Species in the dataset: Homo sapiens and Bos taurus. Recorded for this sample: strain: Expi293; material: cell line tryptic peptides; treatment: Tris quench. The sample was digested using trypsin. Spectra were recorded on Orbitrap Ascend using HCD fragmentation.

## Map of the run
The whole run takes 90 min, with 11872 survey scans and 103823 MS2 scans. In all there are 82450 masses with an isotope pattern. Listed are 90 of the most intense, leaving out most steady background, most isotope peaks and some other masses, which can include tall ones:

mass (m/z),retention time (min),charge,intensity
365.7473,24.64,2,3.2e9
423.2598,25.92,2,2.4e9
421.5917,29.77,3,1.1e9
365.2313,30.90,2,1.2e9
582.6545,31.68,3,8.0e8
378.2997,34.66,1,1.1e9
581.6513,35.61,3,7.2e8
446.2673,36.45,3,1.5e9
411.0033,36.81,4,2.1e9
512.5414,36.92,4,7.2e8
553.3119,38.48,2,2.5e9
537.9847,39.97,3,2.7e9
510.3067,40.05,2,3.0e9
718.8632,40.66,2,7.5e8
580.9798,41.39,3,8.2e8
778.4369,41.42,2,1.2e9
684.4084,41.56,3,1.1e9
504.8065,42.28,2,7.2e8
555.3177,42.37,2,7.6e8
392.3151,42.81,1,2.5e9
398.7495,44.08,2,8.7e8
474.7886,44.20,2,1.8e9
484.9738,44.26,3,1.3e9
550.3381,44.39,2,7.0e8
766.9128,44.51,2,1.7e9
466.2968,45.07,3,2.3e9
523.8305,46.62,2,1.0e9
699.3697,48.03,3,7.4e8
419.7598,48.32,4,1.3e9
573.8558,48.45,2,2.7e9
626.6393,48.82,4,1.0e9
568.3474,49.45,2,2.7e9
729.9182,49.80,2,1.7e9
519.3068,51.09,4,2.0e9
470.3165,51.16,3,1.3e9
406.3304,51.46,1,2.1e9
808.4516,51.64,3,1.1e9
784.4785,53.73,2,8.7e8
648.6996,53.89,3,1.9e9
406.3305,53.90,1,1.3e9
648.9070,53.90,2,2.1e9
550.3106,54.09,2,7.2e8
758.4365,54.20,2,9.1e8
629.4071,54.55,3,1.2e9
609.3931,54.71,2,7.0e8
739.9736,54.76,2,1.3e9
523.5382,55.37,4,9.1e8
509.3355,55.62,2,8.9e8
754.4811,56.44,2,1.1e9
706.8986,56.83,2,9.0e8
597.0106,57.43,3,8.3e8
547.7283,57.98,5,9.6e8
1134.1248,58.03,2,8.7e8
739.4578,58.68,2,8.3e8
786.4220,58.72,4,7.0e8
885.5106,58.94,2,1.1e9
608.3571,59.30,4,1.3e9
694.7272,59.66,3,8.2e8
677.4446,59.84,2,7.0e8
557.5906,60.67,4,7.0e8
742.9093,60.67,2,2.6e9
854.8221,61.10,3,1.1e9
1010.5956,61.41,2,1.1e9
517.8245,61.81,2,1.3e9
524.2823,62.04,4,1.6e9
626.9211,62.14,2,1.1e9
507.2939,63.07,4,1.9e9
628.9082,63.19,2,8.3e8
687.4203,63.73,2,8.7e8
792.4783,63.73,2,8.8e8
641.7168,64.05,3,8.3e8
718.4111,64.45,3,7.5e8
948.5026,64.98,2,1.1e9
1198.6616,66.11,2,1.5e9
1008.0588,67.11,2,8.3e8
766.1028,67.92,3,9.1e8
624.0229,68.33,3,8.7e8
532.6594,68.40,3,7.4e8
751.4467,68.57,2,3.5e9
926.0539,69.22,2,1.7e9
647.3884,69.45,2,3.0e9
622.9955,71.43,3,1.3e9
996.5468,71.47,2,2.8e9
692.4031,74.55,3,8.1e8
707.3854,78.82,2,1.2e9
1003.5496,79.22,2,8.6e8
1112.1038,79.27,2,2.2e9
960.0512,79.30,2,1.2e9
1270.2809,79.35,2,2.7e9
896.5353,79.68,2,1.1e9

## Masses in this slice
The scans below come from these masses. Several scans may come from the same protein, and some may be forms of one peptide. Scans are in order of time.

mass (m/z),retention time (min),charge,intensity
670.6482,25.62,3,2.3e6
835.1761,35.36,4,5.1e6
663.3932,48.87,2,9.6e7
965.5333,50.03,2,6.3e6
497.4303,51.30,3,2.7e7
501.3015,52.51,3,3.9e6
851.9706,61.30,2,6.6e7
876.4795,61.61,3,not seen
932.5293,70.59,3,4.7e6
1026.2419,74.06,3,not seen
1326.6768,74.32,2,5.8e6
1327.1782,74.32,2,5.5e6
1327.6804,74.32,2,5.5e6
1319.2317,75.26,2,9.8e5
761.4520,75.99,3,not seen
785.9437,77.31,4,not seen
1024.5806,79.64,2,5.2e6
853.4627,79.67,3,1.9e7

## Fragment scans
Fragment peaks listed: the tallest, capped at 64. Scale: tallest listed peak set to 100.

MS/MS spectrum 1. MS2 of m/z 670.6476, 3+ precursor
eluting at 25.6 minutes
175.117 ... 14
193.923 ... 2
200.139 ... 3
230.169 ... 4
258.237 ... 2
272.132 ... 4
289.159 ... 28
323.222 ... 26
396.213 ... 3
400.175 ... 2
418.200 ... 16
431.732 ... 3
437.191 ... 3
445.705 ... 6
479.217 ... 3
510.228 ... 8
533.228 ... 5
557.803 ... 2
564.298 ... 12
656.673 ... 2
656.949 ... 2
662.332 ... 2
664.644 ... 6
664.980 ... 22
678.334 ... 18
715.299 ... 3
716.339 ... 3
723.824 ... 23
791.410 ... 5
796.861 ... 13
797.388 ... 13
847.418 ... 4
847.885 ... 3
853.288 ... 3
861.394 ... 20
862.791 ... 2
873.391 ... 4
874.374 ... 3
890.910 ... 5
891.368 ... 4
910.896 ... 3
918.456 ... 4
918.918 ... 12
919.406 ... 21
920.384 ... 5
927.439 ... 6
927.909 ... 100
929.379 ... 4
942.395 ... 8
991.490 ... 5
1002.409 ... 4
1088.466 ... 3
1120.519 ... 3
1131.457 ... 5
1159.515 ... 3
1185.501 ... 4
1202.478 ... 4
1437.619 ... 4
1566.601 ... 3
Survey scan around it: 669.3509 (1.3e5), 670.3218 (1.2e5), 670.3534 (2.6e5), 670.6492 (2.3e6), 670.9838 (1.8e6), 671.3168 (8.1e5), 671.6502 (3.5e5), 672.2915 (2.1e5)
Peak identities: 175.117 y1+ +R; 289.159 y2+ +N; 418.200 y3+ +E; 533.228 y4+ +D; 445.705 y7++ +NSR; 510.228 y8++ +E; 723.824 y12++; 564.298 b3+ +[TMTpro]-SGD; 678.334 b4+ +N; 791.410 b5+ +L; 991.490 b7+ +AE; 1120.519 b8+ +E; 796.861 b12++; 861.394 b13++ +E; 272.132 y2-NH3+; 873.391 y7-NH3+; 437.191 y7-NH3++; 1002.409 y8-NH3+; 1131.457 y9-NH3+; 1202.478 y10-NH3+; 715.299 y12-NH3++; 664.644 precursor-H2O+++; 664.980 precursor-NH3+++
Peptide call: [TMTpro]-SGDNLAEENSRDENR [99%]
Source protein: Oxysterol-binding protein-related protein 3 (OSBPL3, Q9H4L5)

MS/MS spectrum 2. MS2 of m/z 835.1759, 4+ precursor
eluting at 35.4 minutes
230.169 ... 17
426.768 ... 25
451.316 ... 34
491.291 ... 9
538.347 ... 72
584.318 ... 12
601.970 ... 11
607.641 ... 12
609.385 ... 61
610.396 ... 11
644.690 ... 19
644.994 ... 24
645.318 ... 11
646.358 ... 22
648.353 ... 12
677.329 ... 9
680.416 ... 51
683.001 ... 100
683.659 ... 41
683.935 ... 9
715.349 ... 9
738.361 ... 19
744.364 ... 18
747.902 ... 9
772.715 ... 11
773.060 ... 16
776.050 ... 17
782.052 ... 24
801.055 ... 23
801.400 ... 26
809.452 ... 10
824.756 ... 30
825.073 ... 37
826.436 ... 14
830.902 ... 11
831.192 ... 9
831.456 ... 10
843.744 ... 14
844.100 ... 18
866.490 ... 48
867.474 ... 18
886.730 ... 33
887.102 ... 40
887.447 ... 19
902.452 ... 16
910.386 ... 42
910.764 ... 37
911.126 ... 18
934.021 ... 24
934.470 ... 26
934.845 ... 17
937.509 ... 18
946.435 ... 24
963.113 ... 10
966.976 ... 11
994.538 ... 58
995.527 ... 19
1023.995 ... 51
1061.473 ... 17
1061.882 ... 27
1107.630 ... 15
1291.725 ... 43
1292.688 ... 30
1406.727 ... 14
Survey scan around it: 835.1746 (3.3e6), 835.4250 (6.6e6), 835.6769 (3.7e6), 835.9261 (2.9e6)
Peak identities: 451.316 y1+ +K[TMTpro]; 538.347 y2+ +S; 609.385 y3+ +A; 680.416 y4+ +A; 809.452 y5+ +E; 866.490 y6+ +G; 937.509 y7+ +A; 994.538 y8+ +G; 1107.630 y9+ +L; 1291.725 y11+ +PS; 646.358 y11++; 1406.727 y12+ +D; 1023.995 b15++; 683.001 b15+++; 715.349 b16+++ +P; 744.364 b17+++ +S; 782.052 b18+++ +L; 824.756 b20+++ +GA; 843.744 b21+++ +G; 902.452 b6-H2O+
Peptide call: [TMTpro]-KDEGEGAAGAGDHK[TMTpro]DPSLGAGEAASK[TMTpro] [50%] / K[TMTpro]DEGEGAAGAGDHK[TMTpro]DPSLGAGEAASK[TMTpro] [40%]
Source protein: A-kinase anchor protein 12 (AKAP12, Q02952)

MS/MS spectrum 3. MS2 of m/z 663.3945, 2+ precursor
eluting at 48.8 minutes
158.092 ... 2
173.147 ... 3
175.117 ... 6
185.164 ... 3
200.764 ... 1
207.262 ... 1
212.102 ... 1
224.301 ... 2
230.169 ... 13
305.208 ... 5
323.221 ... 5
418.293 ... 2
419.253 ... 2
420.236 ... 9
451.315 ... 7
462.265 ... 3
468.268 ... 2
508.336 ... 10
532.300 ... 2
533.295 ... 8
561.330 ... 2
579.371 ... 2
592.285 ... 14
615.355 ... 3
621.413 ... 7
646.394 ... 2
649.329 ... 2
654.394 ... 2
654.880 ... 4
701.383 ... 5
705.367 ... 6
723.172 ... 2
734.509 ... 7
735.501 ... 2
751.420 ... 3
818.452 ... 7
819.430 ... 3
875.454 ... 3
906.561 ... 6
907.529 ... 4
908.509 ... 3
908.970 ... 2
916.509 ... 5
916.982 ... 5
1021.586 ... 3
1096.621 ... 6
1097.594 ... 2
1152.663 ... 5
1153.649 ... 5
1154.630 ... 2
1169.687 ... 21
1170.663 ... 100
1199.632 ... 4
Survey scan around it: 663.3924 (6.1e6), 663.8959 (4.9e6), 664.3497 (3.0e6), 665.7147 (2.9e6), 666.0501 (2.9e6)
Peak identities: 451.315 y1+ +K[TMTpro]; 508.336 y2+ +G; 621.413 y3+ +L; 734.509 y4+ +I; 906.561 y6+ +GD; 420.236 b1+ +[TMTpro]-D; 592.285 b3+ +GD; 705.367 b4+ +I; 818.452 b5+ +L; 654.394 precursor-H2O++; 654.880 precursor-NH3++
Peptide call: [TMTpro]-DGDILGK[TMTpro] [99%]
Source protein: 10 kDa heat shock protein, mitochondrial (HSPE1, P61604) (or a close relative)

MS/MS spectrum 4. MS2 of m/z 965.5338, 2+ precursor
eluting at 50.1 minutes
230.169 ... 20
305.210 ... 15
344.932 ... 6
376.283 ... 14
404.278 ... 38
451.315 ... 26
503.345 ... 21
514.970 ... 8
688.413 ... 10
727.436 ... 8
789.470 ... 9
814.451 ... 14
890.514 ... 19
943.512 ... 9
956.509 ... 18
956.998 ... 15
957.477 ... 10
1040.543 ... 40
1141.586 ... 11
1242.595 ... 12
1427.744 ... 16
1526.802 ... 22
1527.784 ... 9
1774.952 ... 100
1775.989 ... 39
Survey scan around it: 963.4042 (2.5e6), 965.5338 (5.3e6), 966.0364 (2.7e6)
Peak identities: 451.315 y1+ +K[TMTpro]; 727.436 y3+ +FE; 814.451 y4+ +S; 943.512 y5+ +E; 1040.543 y6+ +P; 1141.586 y7+ +T; 1526.802 y11+; 404.278 b1+ +[TMTpro]-V; 503.345 b2+ +V; 688.413 b4+ +GQ; 789.470 b5+ +T; 890.514 b6+ +T; 376.283 a1+; 956.509 precursor-H2O++; 305.210 tag ion
Peptide call: [TMTpro]-VVGQTTPESFEK[TMTpro] [99%]
Source protein: A-kinase anchor protein 12 (AKAP12, Q02952)

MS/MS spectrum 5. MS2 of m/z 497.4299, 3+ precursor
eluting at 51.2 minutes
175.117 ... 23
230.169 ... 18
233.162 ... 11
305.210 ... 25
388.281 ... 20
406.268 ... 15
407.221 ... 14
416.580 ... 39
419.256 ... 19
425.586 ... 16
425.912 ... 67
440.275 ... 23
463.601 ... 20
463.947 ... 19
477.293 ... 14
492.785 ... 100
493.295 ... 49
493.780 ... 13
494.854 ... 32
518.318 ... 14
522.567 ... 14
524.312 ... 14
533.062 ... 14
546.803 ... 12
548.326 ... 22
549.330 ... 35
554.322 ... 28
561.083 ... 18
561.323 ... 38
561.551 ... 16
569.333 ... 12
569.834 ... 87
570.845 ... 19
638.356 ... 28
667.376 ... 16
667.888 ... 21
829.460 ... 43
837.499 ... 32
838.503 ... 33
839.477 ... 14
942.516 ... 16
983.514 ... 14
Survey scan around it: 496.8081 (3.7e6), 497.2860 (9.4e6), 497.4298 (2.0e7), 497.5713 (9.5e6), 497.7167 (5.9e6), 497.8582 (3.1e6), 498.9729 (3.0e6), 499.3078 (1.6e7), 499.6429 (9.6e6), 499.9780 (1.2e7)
Peak identities: no ion series assigned
Peptide call: none found

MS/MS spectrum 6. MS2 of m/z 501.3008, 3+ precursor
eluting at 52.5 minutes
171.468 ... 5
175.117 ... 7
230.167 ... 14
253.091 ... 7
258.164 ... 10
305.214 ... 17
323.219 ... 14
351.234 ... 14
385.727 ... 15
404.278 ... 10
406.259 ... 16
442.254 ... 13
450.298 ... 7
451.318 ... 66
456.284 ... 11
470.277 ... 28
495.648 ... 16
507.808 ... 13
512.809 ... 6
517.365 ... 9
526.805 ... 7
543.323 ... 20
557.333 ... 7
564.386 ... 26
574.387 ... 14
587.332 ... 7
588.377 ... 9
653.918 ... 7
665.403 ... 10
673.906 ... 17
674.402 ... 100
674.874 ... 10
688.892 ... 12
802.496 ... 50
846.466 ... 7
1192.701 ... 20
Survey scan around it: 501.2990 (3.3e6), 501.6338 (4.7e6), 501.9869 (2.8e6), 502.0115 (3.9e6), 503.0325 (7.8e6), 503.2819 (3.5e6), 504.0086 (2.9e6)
Peak identities: no ion series assigned
Peptide call: no confident match

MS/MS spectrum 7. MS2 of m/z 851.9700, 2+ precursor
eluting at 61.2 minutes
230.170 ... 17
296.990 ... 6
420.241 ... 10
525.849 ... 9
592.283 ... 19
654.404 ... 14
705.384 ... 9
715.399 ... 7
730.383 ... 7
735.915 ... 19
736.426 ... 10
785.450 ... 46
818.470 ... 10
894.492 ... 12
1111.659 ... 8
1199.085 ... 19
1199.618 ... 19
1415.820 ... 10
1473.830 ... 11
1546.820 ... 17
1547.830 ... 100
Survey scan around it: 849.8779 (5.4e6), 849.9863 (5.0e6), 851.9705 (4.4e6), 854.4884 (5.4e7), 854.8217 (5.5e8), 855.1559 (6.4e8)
Against scan 3, the neutral mass is about 377.15 Da heavier. The peaks in common include scan 3's b1+, b3+ and b5+. Moved by the same mass: scan 3's y4+ to 1111.659 (y7+ here).
Peak identities: 1111.659 y7+; 420.241 b1+ +[TMTpro]-D; 592.283 b3+ +GD; 705.384 b4+ +I; 818.470 b5+ +L; 654.404 b7++ +GK[TMTpro]; 735.915 b8++ +Y; 785.450 b9++ +V
Peptide call: [TMTpro]-DGDILGK[TMTpro]YVD [99%]
Source protein: 10 kDa heat shock protein, mitochondrial (HSPE1, P61604)

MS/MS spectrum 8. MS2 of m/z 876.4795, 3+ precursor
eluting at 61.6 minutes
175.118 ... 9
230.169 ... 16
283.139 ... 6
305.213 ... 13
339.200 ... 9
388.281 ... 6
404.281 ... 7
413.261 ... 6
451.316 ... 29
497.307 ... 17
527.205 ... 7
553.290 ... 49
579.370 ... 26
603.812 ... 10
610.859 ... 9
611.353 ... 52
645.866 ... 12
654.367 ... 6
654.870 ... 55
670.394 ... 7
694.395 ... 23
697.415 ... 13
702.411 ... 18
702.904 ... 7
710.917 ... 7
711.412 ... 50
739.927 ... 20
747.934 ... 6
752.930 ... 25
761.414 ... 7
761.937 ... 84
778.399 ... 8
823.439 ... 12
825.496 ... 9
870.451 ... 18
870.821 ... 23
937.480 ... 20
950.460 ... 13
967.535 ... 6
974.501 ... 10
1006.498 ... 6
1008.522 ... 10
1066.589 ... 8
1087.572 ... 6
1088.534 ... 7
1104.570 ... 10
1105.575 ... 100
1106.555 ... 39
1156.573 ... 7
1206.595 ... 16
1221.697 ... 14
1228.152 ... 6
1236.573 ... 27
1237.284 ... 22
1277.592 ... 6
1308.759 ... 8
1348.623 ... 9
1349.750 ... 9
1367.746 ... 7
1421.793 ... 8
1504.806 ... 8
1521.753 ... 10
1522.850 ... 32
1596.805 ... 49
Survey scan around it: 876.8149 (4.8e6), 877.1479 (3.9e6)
Peak identities: no ion series assigned
Peptide call: unknown

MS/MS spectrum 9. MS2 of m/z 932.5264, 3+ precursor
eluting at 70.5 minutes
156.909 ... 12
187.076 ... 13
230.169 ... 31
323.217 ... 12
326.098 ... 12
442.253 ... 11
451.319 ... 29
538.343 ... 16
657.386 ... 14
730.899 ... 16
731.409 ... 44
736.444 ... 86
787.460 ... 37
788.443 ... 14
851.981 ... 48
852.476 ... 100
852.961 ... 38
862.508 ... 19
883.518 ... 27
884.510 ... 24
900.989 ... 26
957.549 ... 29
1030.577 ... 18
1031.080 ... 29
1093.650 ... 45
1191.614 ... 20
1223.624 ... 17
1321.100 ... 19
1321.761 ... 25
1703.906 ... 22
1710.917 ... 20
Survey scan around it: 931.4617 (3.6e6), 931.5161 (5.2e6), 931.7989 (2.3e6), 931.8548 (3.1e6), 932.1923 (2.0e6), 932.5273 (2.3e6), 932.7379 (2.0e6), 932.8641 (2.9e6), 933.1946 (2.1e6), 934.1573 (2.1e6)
Peak identities: 451.319 y1+ +K[TMTpro]; 538.343 y2+ +S; 736.444 y4+ +PT; 883.518 y5+ +F; 1093.650 y7+ +PI; 657.386 b7++; 787.460 b9++ +FI; 851.981 b10++ +E; 1030.577 b13++ +PIF; 1031.080 b13++ iso1
Peptide call: [TMTpro]-DK[TMTpro]ISSSSFIEPIFPTSK[TMTpro] [90%]
Source protein: Protein O-mannosyl-transferase TMTC3 (TMTC3, Q6ZXV5)

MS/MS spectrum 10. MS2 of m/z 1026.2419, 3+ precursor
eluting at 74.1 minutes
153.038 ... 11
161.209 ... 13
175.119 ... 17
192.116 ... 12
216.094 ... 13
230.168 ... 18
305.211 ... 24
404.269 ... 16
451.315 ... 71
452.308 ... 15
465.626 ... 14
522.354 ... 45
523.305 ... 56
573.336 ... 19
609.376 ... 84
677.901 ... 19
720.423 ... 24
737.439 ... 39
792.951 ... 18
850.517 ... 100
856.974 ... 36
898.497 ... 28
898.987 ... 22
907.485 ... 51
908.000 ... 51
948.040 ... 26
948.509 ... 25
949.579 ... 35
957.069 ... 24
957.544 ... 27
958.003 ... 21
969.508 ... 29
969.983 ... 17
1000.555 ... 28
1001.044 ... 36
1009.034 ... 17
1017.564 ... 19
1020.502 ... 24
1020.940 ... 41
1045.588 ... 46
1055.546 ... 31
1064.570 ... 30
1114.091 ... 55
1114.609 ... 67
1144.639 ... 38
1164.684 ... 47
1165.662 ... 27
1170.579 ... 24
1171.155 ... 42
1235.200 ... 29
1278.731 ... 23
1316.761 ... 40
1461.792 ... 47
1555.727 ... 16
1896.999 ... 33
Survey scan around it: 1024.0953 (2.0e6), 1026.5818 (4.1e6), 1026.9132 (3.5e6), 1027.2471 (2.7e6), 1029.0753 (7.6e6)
Peak identities: 451.315 y1+ +K[TMTpro]; 522.354 y2+ +A; 609.376 y3+ +S; 737.439 y4+ +Q; 850.517 y5+ +L; 949.579 y6+ +V; 1164.684 y8+ +SQ; 1045.588 b7+; 523.305 b7++; 1144.639 b8+ +V; 677.901 b10++ +PL; 792.951 b12++ +TE; 856.974 b13++ +Q; 907.485 b14++ +T; 1000.555 b16++ +VS; 1064.570 b17++ +Q; 1114.091 b18++ +V; 720.423 y4-NH3+; 898.497 b14-H2O++; 898.987 b14-NH3++; 948.040 b15-H2O++; 948.509 b15-NH3++; 305.211 tag ion
Peptide call: [TMTpro]-VALRGEDVPLTEQTVSQVLQSAK[TMTpro] [99%]
Source protein: Coatomer subunit zeta-1 (COPZ1, P61923)

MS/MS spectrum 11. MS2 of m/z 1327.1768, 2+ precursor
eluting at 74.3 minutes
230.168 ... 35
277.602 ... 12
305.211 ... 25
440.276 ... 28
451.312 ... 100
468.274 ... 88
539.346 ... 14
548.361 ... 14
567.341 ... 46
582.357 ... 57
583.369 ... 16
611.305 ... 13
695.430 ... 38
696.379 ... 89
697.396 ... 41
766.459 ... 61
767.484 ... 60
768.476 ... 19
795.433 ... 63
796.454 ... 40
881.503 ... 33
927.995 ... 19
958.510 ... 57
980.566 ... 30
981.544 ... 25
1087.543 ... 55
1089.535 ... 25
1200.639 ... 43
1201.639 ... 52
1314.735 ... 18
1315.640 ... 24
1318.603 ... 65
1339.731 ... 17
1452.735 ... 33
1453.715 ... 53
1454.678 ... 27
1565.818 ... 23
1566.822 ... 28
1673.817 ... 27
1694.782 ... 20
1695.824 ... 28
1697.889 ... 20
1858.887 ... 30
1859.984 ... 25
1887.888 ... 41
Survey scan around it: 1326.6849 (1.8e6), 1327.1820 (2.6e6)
Peak identities: 451.312 y1+ +K[TMTpro]; 582.357 y2+ +M; 695.430 y3+ +L; 881.503 y5+ +DA; 980.566 y6+ +V; 1452.735 y10+; 1565.818 y11+ +I; 468.274 b1+ +[TMTpro]-Y; 567.341 b2+ +V; 696.379 b3+ +E; 958.510 b5+ +VY; 1087.543 b6+ +E; 1200.639 b7+ +I; 440.276 a1+; 539.346 a2+; 305.211 tag ion; 1201.639 b7+ iso1; 1566.822 y11+ iso1
Peptide call: [TMTpro]-YVEVYEINNEDVDALMK[TMTpro] as its M+1 isotope [50%] / [TMTpro]-YVEVYEINN[Deamidated]EDVDALMK[TMTpro] [25%] / [TMTpro]-YVEVYEIN[Deamidated]NEDVDALMK[TMTpro] [10%] / something else [15%]
Source protein: G-rich sequence factor 1 (GRSF1, Q12849)

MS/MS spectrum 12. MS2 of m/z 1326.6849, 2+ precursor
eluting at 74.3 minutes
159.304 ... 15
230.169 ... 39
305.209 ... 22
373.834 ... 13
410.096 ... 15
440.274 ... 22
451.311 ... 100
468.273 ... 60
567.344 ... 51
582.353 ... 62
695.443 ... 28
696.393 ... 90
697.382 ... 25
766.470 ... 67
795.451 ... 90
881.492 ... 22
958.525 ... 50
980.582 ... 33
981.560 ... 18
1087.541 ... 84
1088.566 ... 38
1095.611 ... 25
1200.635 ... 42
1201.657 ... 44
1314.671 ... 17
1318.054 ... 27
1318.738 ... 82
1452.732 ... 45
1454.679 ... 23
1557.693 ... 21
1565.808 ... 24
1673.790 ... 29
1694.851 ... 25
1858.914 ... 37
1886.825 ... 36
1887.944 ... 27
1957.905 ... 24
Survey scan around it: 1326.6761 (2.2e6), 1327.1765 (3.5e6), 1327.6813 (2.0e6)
Peak identities: 451.311 y1+ +K[TMTpro]; 582.353 y2+ +M; 695.443 y3+ +L; 766.470 y4+ +A; 881.492 y5+ +D; 980.582 y6+ +V; 1095.611 y7+ +D; 1452.732 y10+ +NNE; 1565.808 y11+ +I; 1694.851 y12+ +E; 468.273 b1+ +[TMTpro]-Y; 567.344 b2+ +V; 696.393 b3+ +E; 795.451 b4+ +V; 958.525 b5+ +Y; 1087.541 b6+ +E; 1200.635 b7+ +I; 1314.671 b8+ +N; 1957.905 b14+; 440.274 a1+
Peptide call: [TMTpro]-YVEVYEINNEDVDALMK[TMTpro] [99%]
Source protein: G-rich sequence factor 1 (GRSF1, Q12849)

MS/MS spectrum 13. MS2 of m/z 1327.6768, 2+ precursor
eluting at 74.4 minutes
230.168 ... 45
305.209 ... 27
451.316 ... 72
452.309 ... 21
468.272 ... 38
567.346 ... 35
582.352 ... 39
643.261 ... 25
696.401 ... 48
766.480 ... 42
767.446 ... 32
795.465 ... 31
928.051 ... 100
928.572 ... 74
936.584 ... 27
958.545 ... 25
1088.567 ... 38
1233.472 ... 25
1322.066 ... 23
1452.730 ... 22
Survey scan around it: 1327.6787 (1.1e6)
Peak identities: 451.316 y1+ +K[TMTpro]; 582.352 y2+ +M; 766.480 y4+ +AL; 1452.730 y10+; 468.272 b1+ +[TMTpro]-Y; 567.346 b2+ +V; 696.401 b3+ +E; 795.465 b4+ +V
Peptide call: [TMTpro]-YVEVYEINNEDVDALMK[TMTpro] as its M+2 isotope [98%]
Source protein: G-rich sequence factor 1 (GRSF1, Q12849)

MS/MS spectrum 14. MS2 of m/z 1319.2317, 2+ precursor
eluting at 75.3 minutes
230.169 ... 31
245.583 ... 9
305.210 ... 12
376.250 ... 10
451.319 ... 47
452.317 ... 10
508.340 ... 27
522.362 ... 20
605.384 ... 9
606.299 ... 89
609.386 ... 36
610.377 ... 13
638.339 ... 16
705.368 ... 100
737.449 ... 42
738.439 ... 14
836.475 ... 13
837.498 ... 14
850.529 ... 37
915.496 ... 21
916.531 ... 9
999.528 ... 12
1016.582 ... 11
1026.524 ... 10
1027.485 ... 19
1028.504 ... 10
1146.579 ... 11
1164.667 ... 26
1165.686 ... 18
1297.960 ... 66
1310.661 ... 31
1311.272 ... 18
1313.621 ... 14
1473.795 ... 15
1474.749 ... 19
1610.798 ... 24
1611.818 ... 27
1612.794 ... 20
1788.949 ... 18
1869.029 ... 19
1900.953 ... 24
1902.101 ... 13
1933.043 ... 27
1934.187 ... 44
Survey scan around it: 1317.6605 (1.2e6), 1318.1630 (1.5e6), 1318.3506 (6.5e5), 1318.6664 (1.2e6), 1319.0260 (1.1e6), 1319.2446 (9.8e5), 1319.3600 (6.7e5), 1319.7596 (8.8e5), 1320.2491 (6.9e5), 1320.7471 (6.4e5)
Relative to scan 10, this peptide measures about 439.26 Da lighter. Recurring here: that scan's y1+, y2+, y3+, y4+ and y5+. Shifted by that mass: scan 10's b8+ to 705.368 (b4+ here).
Peak identities: 451.319 y1+ +K[TMTpro]; 522.362 y2+ +A; 609.386 y3+ +S; 737.449 y4+ +Q; 850.529 y5+ +L; 1016.582 y16++; 606.299 b3+ +[TMTpro]-GED; 705.368 b4+ +V; 915.496 b6+ +PL; 1473.795 b11+
Peptide call: [TMTpro]-GEDVPLTEQTVSQVLQSAK[TMTpro] [90%]
Source protein: Coatomer subunit zeta-1 (COPZ1, P61923)

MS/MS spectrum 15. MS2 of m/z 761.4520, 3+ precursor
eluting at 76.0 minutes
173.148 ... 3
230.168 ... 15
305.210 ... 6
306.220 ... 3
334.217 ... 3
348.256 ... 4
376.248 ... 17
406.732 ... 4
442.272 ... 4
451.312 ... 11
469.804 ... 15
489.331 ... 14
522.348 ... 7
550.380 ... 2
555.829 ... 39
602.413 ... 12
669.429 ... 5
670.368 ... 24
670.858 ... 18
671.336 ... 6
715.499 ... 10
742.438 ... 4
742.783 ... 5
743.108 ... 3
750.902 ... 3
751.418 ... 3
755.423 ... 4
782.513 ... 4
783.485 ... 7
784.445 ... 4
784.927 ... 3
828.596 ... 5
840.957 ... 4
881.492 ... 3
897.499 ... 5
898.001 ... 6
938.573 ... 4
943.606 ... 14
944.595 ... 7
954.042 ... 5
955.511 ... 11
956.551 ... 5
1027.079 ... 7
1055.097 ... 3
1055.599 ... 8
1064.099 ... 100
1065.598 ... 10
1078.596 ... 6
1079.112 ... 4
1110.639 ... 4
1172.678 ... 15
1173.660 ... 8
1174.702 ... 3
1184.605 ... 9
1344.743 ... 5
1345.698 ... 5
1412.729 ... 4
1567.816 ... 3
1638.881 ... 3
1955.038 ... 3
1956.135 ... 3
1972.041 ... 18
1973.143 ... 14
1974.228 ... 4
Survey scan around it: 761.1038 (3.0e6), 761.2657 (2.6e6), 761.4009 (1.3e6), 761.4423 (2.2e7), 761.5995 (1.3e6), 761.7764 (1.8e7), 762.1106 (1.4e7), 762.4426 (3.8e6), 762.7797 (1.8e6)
Peak identities: 451.312 y1+ +K[TMTpro]; 522.348 y2+ +A; 669.429 y3+ +F; 782.513 y4+ +L; 469.804 y5++ +R; 1110.639 y7+ +GD; 555.829 y7++; 670.368 y9++ +ND; 1567.816 y11+ +LD; 840.957 y12++ +I; 897.499 y13++ +L; 954.042 y14++ +I; 376.248 b1+ +[TMTpro]-A; 489.331 b2+ +I; 602.413 b3+ +L; 715.499 b4+ +I; 828.596 b5+ +L; 943.606 b6+ +D; 1172.678 b8+ +ND; 1344.743 b10+ +GD; 750.902 b11++ +R; 348.256 a1+; 305.210 tag ion; 898.001 y13++ iso1
Peptide call: [TMTpro]-AILILDNDGDRLFAK[TMTpro] [90%]
Source protein: Coatomer subunit zeta-1 (COPZ1, P61923)

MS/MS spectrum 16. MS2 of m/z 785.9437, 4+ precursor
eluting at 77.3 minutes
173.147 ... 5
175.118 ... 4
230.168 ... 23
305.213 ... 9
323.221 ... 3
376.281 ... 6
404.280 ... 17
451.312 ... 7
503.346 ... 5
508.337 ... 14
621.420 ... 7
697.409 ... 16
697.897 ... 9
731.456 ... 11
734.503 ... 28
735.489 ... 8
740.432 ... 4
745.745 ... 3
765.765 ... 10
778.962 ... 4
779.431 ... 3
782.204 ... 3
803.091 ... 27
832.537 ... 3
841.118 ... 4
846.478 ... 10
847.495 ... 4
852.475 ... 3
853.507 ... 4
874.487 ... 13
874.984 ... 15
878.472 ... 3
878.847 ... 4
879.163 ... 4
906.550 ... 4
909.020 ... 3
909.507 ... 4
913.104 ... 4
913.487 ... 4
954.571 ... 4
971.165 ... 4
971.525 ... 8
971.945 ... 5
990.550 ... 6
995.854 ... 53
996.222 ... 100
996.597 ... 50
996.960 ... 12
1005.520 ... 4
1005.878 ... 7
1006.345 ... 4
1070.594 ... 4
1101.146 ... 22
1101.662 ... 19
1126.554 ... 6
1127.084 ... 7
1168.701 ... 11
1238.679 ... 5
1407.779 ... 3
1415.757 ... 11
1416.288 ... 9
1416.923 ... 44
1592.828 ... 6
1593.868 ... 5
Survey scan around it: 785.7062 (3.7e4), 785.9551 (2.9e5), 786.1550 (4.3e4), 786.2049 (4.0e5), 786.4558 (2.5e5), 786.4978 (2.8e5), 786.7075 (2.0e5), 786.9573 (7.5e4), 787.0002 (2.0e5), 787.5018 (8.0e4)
Relative to scan 3, the neutral mass is about 1814.97 Da heavier. The peaks in common include scan 3's y1+, y2+, y3+, y4+ and y6+.
Peak identities: 451.312 y1+ +K[TMTpro]; 508.337 y2+ +G; 621.420 y3+ +L; 734.503 y4+ +I; 906.550 y6+ +GD; 874.487 y12++; 765.765 y14+++ +K[TMTpro]D; 404.280 b1+ +[TMTpro]-V; 503.346 b2+ +V; 731.456 b4+ +LD; 846.478 b5+ +D; 697.409 b7++ +K[TMTpro]D; 852.475 b9++ +YF; 909.020 b10++ +L; 745.745 b13+++ +FRD; 803.091 b15+++ +GD; 878.472 b17+++ +IL; 376.281 a1+; 305.213 tag ion; 874.984 y12++ iso1
Peptide call: [TMTpro]-VVLDDK[TMTpro]DYFLFRDGDILGK[TMTpro] [99%]
Source protein: 10 kDa heat shock protein, mitochondrial (HSPE1, P61604)

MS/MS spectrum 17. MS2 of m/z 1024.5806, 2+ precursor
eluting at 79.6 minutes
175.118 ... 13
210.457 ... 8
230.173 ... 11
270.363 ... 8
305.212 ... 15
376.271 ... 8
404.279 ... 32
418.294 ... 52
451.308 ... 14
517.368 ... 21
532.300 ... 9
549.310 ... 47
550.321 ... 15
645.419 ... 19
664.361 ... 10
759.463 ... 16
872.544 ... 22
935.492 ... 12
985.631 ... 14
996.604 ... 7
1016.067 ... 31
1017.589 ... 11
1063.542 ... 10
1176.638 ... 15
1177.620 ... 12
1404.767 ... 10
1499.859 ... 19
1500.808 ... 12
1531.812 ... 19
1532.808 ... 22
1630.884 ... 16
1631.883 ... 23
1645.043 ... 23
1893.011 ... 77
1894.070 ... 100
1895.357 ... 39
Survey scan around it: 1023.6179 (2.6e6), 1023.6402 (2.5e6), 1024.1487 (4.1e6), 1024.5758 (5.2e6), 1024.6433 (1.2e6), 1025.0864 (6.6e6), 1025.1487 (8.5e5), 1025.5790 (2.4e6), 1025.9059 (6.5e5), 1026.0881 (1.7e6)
Peak identities: 175.118 y1+ +R; 549.310 y4+ +QFV; 935.492 y8+; 1063.542 y9+ +Q; 1176.638 y10+ +I; 1531.812 y13+ +QNI; 1630.884 y14+ +V; 418.294 b1+ +[TMTpro]-L; 517.368 b2+ +V; 645.419 b3+ +Q; 759.463 b4+ +N; 872.544 b5+ +I; 985.631 b6+ +I; 1499.859 b11+; 1016.067 precursor-NH3++; 305.212 tag ion; 1532.808 y13+ iso1; 1631.883 y14+ iso1
Peptide call: [TMTpro]-LVQNIIQTAVDQFVR [99%]
Source protein: A-kinase anchor protein 12 (AKAP12, Q02952)

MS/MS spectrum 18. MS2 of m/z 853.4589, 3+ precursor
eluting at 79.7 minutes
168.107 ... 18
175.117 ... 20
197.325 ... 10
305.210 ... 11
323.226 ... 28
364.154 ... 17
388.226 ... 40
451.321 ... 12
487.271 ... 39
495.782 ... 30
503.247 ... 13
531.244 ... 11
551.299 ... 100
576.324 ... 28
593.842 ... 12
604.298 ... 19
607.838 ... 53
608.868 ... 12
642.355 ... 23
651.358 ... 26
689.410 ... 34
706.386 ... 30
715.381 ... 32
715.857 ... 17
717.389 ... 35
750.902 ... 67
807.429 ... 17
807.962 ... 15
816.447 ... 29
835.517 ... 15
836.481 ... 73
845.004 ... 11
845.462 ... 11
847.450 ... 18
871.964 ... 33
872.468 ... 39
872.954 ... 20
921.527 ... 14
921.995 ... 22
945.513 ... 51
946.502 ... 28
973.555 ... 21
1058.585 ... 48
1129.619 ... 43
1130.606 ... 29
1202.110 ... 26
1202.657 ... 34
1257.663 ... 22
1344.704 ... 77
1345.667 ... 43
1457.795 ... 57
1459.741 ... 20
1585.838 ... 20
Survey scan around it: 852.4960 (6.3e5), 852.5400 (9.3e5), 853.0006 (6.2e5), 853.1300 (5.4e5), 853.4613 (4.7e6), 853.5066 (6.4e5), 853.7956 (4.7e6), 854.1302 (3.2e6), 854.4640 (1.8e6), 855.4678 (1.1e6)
Peak identities: 175.117 y1+ +R; 388.226 y4+ +AAA; 503.247 y5+ +D; 604.298 y6+ +T; 717.389 y7+ +L; 816.447 y8+ +V; 1058.585 y10+ +LE; 1129.619 y11+ +A; 1257.663 y12+ +Q; 1344.704 y13+ +S; 1457.795 y14+ +L; 1585.838 y15+ +Q; 576.324 b3+ +[TMTpro]-AAE; 689.410 b4+ +L; 836.481 b5+ +F; 973.555 b6+ +H; 487.271 b6++; 551.299 b7++ +Q; 607.838 b8++ +L; 651.358 b9++ +S; 715.381 b10++ +Q; 750.902 b11++ +A; 807.429 b12++ +L; 871.964 b13++ +E; 642.355 b9-H2O++; 706.386 b10-H2O++; 847.450 precursor-H2O+++; 305.210 tag ion; 872.468 b13++ iso1
Peptide call: [TMTpro]-AAELFHQLSQALEVLTDAAAR [99%]
Source protein: DnaJ homolog subfamily C member 17 (DNAJC17, Q9NVM6)

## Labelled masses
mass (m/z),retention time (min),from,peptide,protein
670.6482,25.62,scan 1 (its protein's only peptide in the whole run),[TMTpro]-SGDNLAEENSRDENR,OSBPL3 (rests on one peptide)
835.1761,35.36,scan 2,[TMTpro]-KDEGEGAAGAGDHK[TMTpro]DPSLGAGEAASK[TMTpro] (site uncertain),AKAP12
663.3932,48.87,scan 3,[TMTpro]-DGDILGK[TMTpro],HSPE1 (or a close relative)
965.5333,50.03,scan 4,[TMTpro]-VVGQTTPESFEK[TMTpro],AKAP12
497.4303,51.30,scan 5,no label,-
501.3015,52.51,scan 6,no label,-
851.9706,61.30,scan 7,[TMTpro]-DGDILGK[TMTpro]YVD,HSPE1
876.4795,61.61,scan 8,no label,-
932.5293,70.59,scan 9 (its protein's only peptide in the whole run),[TMTpro]-DK[TMTpro]ISSSSFIEPIFPTSK[TMTpro],TMTC3 (rests on one peptide)
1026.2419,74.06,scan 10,[TMTpro]-VALRGEDVPLTEQTVSQVLQSAK[TMTpro],COPZ1
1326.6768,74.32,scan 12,[TMTpro]-YVEVYEINNEDVDALMK[TMTpro],GRSF1
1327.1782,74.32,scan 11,[TMTpro]-YVEVYEINNEDVDALMK[TMTpro] as its M+1 isotope (modification uncertain),GRSF1
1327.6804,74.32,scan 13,[TMTpro]-YVEVYEINNEDVDALMK[TMTpro] as its M+2 isotope,GRSF1
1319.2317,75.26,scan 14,[TMTpro]-GEDVPLTEQTVSQVLQSAK[TMTpro],COPZ1
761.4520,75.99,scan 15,[TMTpro]-AILILDNDGDRLFAK[TMTpro],COPZ1
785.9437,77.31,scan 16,[TMTpro]-VVLDDK[TMTpro]DYFLFRDGDILGK[TMTpro],HSPE1
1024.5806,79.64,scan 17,[TMTpro]-LVQNIIQTAVDQFVR,AKAP12
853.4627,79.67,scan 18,[TMTpro]-AAELFHQLSQALEVLTDAAAR,DNAJC17

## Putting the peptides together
- Scans 2, 4 and 17: 3 peptides of A-kinase anchor protein 12 (AKAP12, Q02952). These scans cover residues 203-228, 1111-1122 and 1549-1563 of its 1782 residues.
- Scans 3, 7 and 16: 3 peptides of 10 kDa heat shock protein, mitochondrial (HSPE1, P61604). These scans cover residues 81-102 of its 102 residues. 1 of the peptides could also come from a close relative.
- Scans 10, 14 and 15: 3 peptides of Coatomer subunit zeta-1 (COPZ1, P61923). These scans cover residues 15-29 and 146-168 of its 177 residues.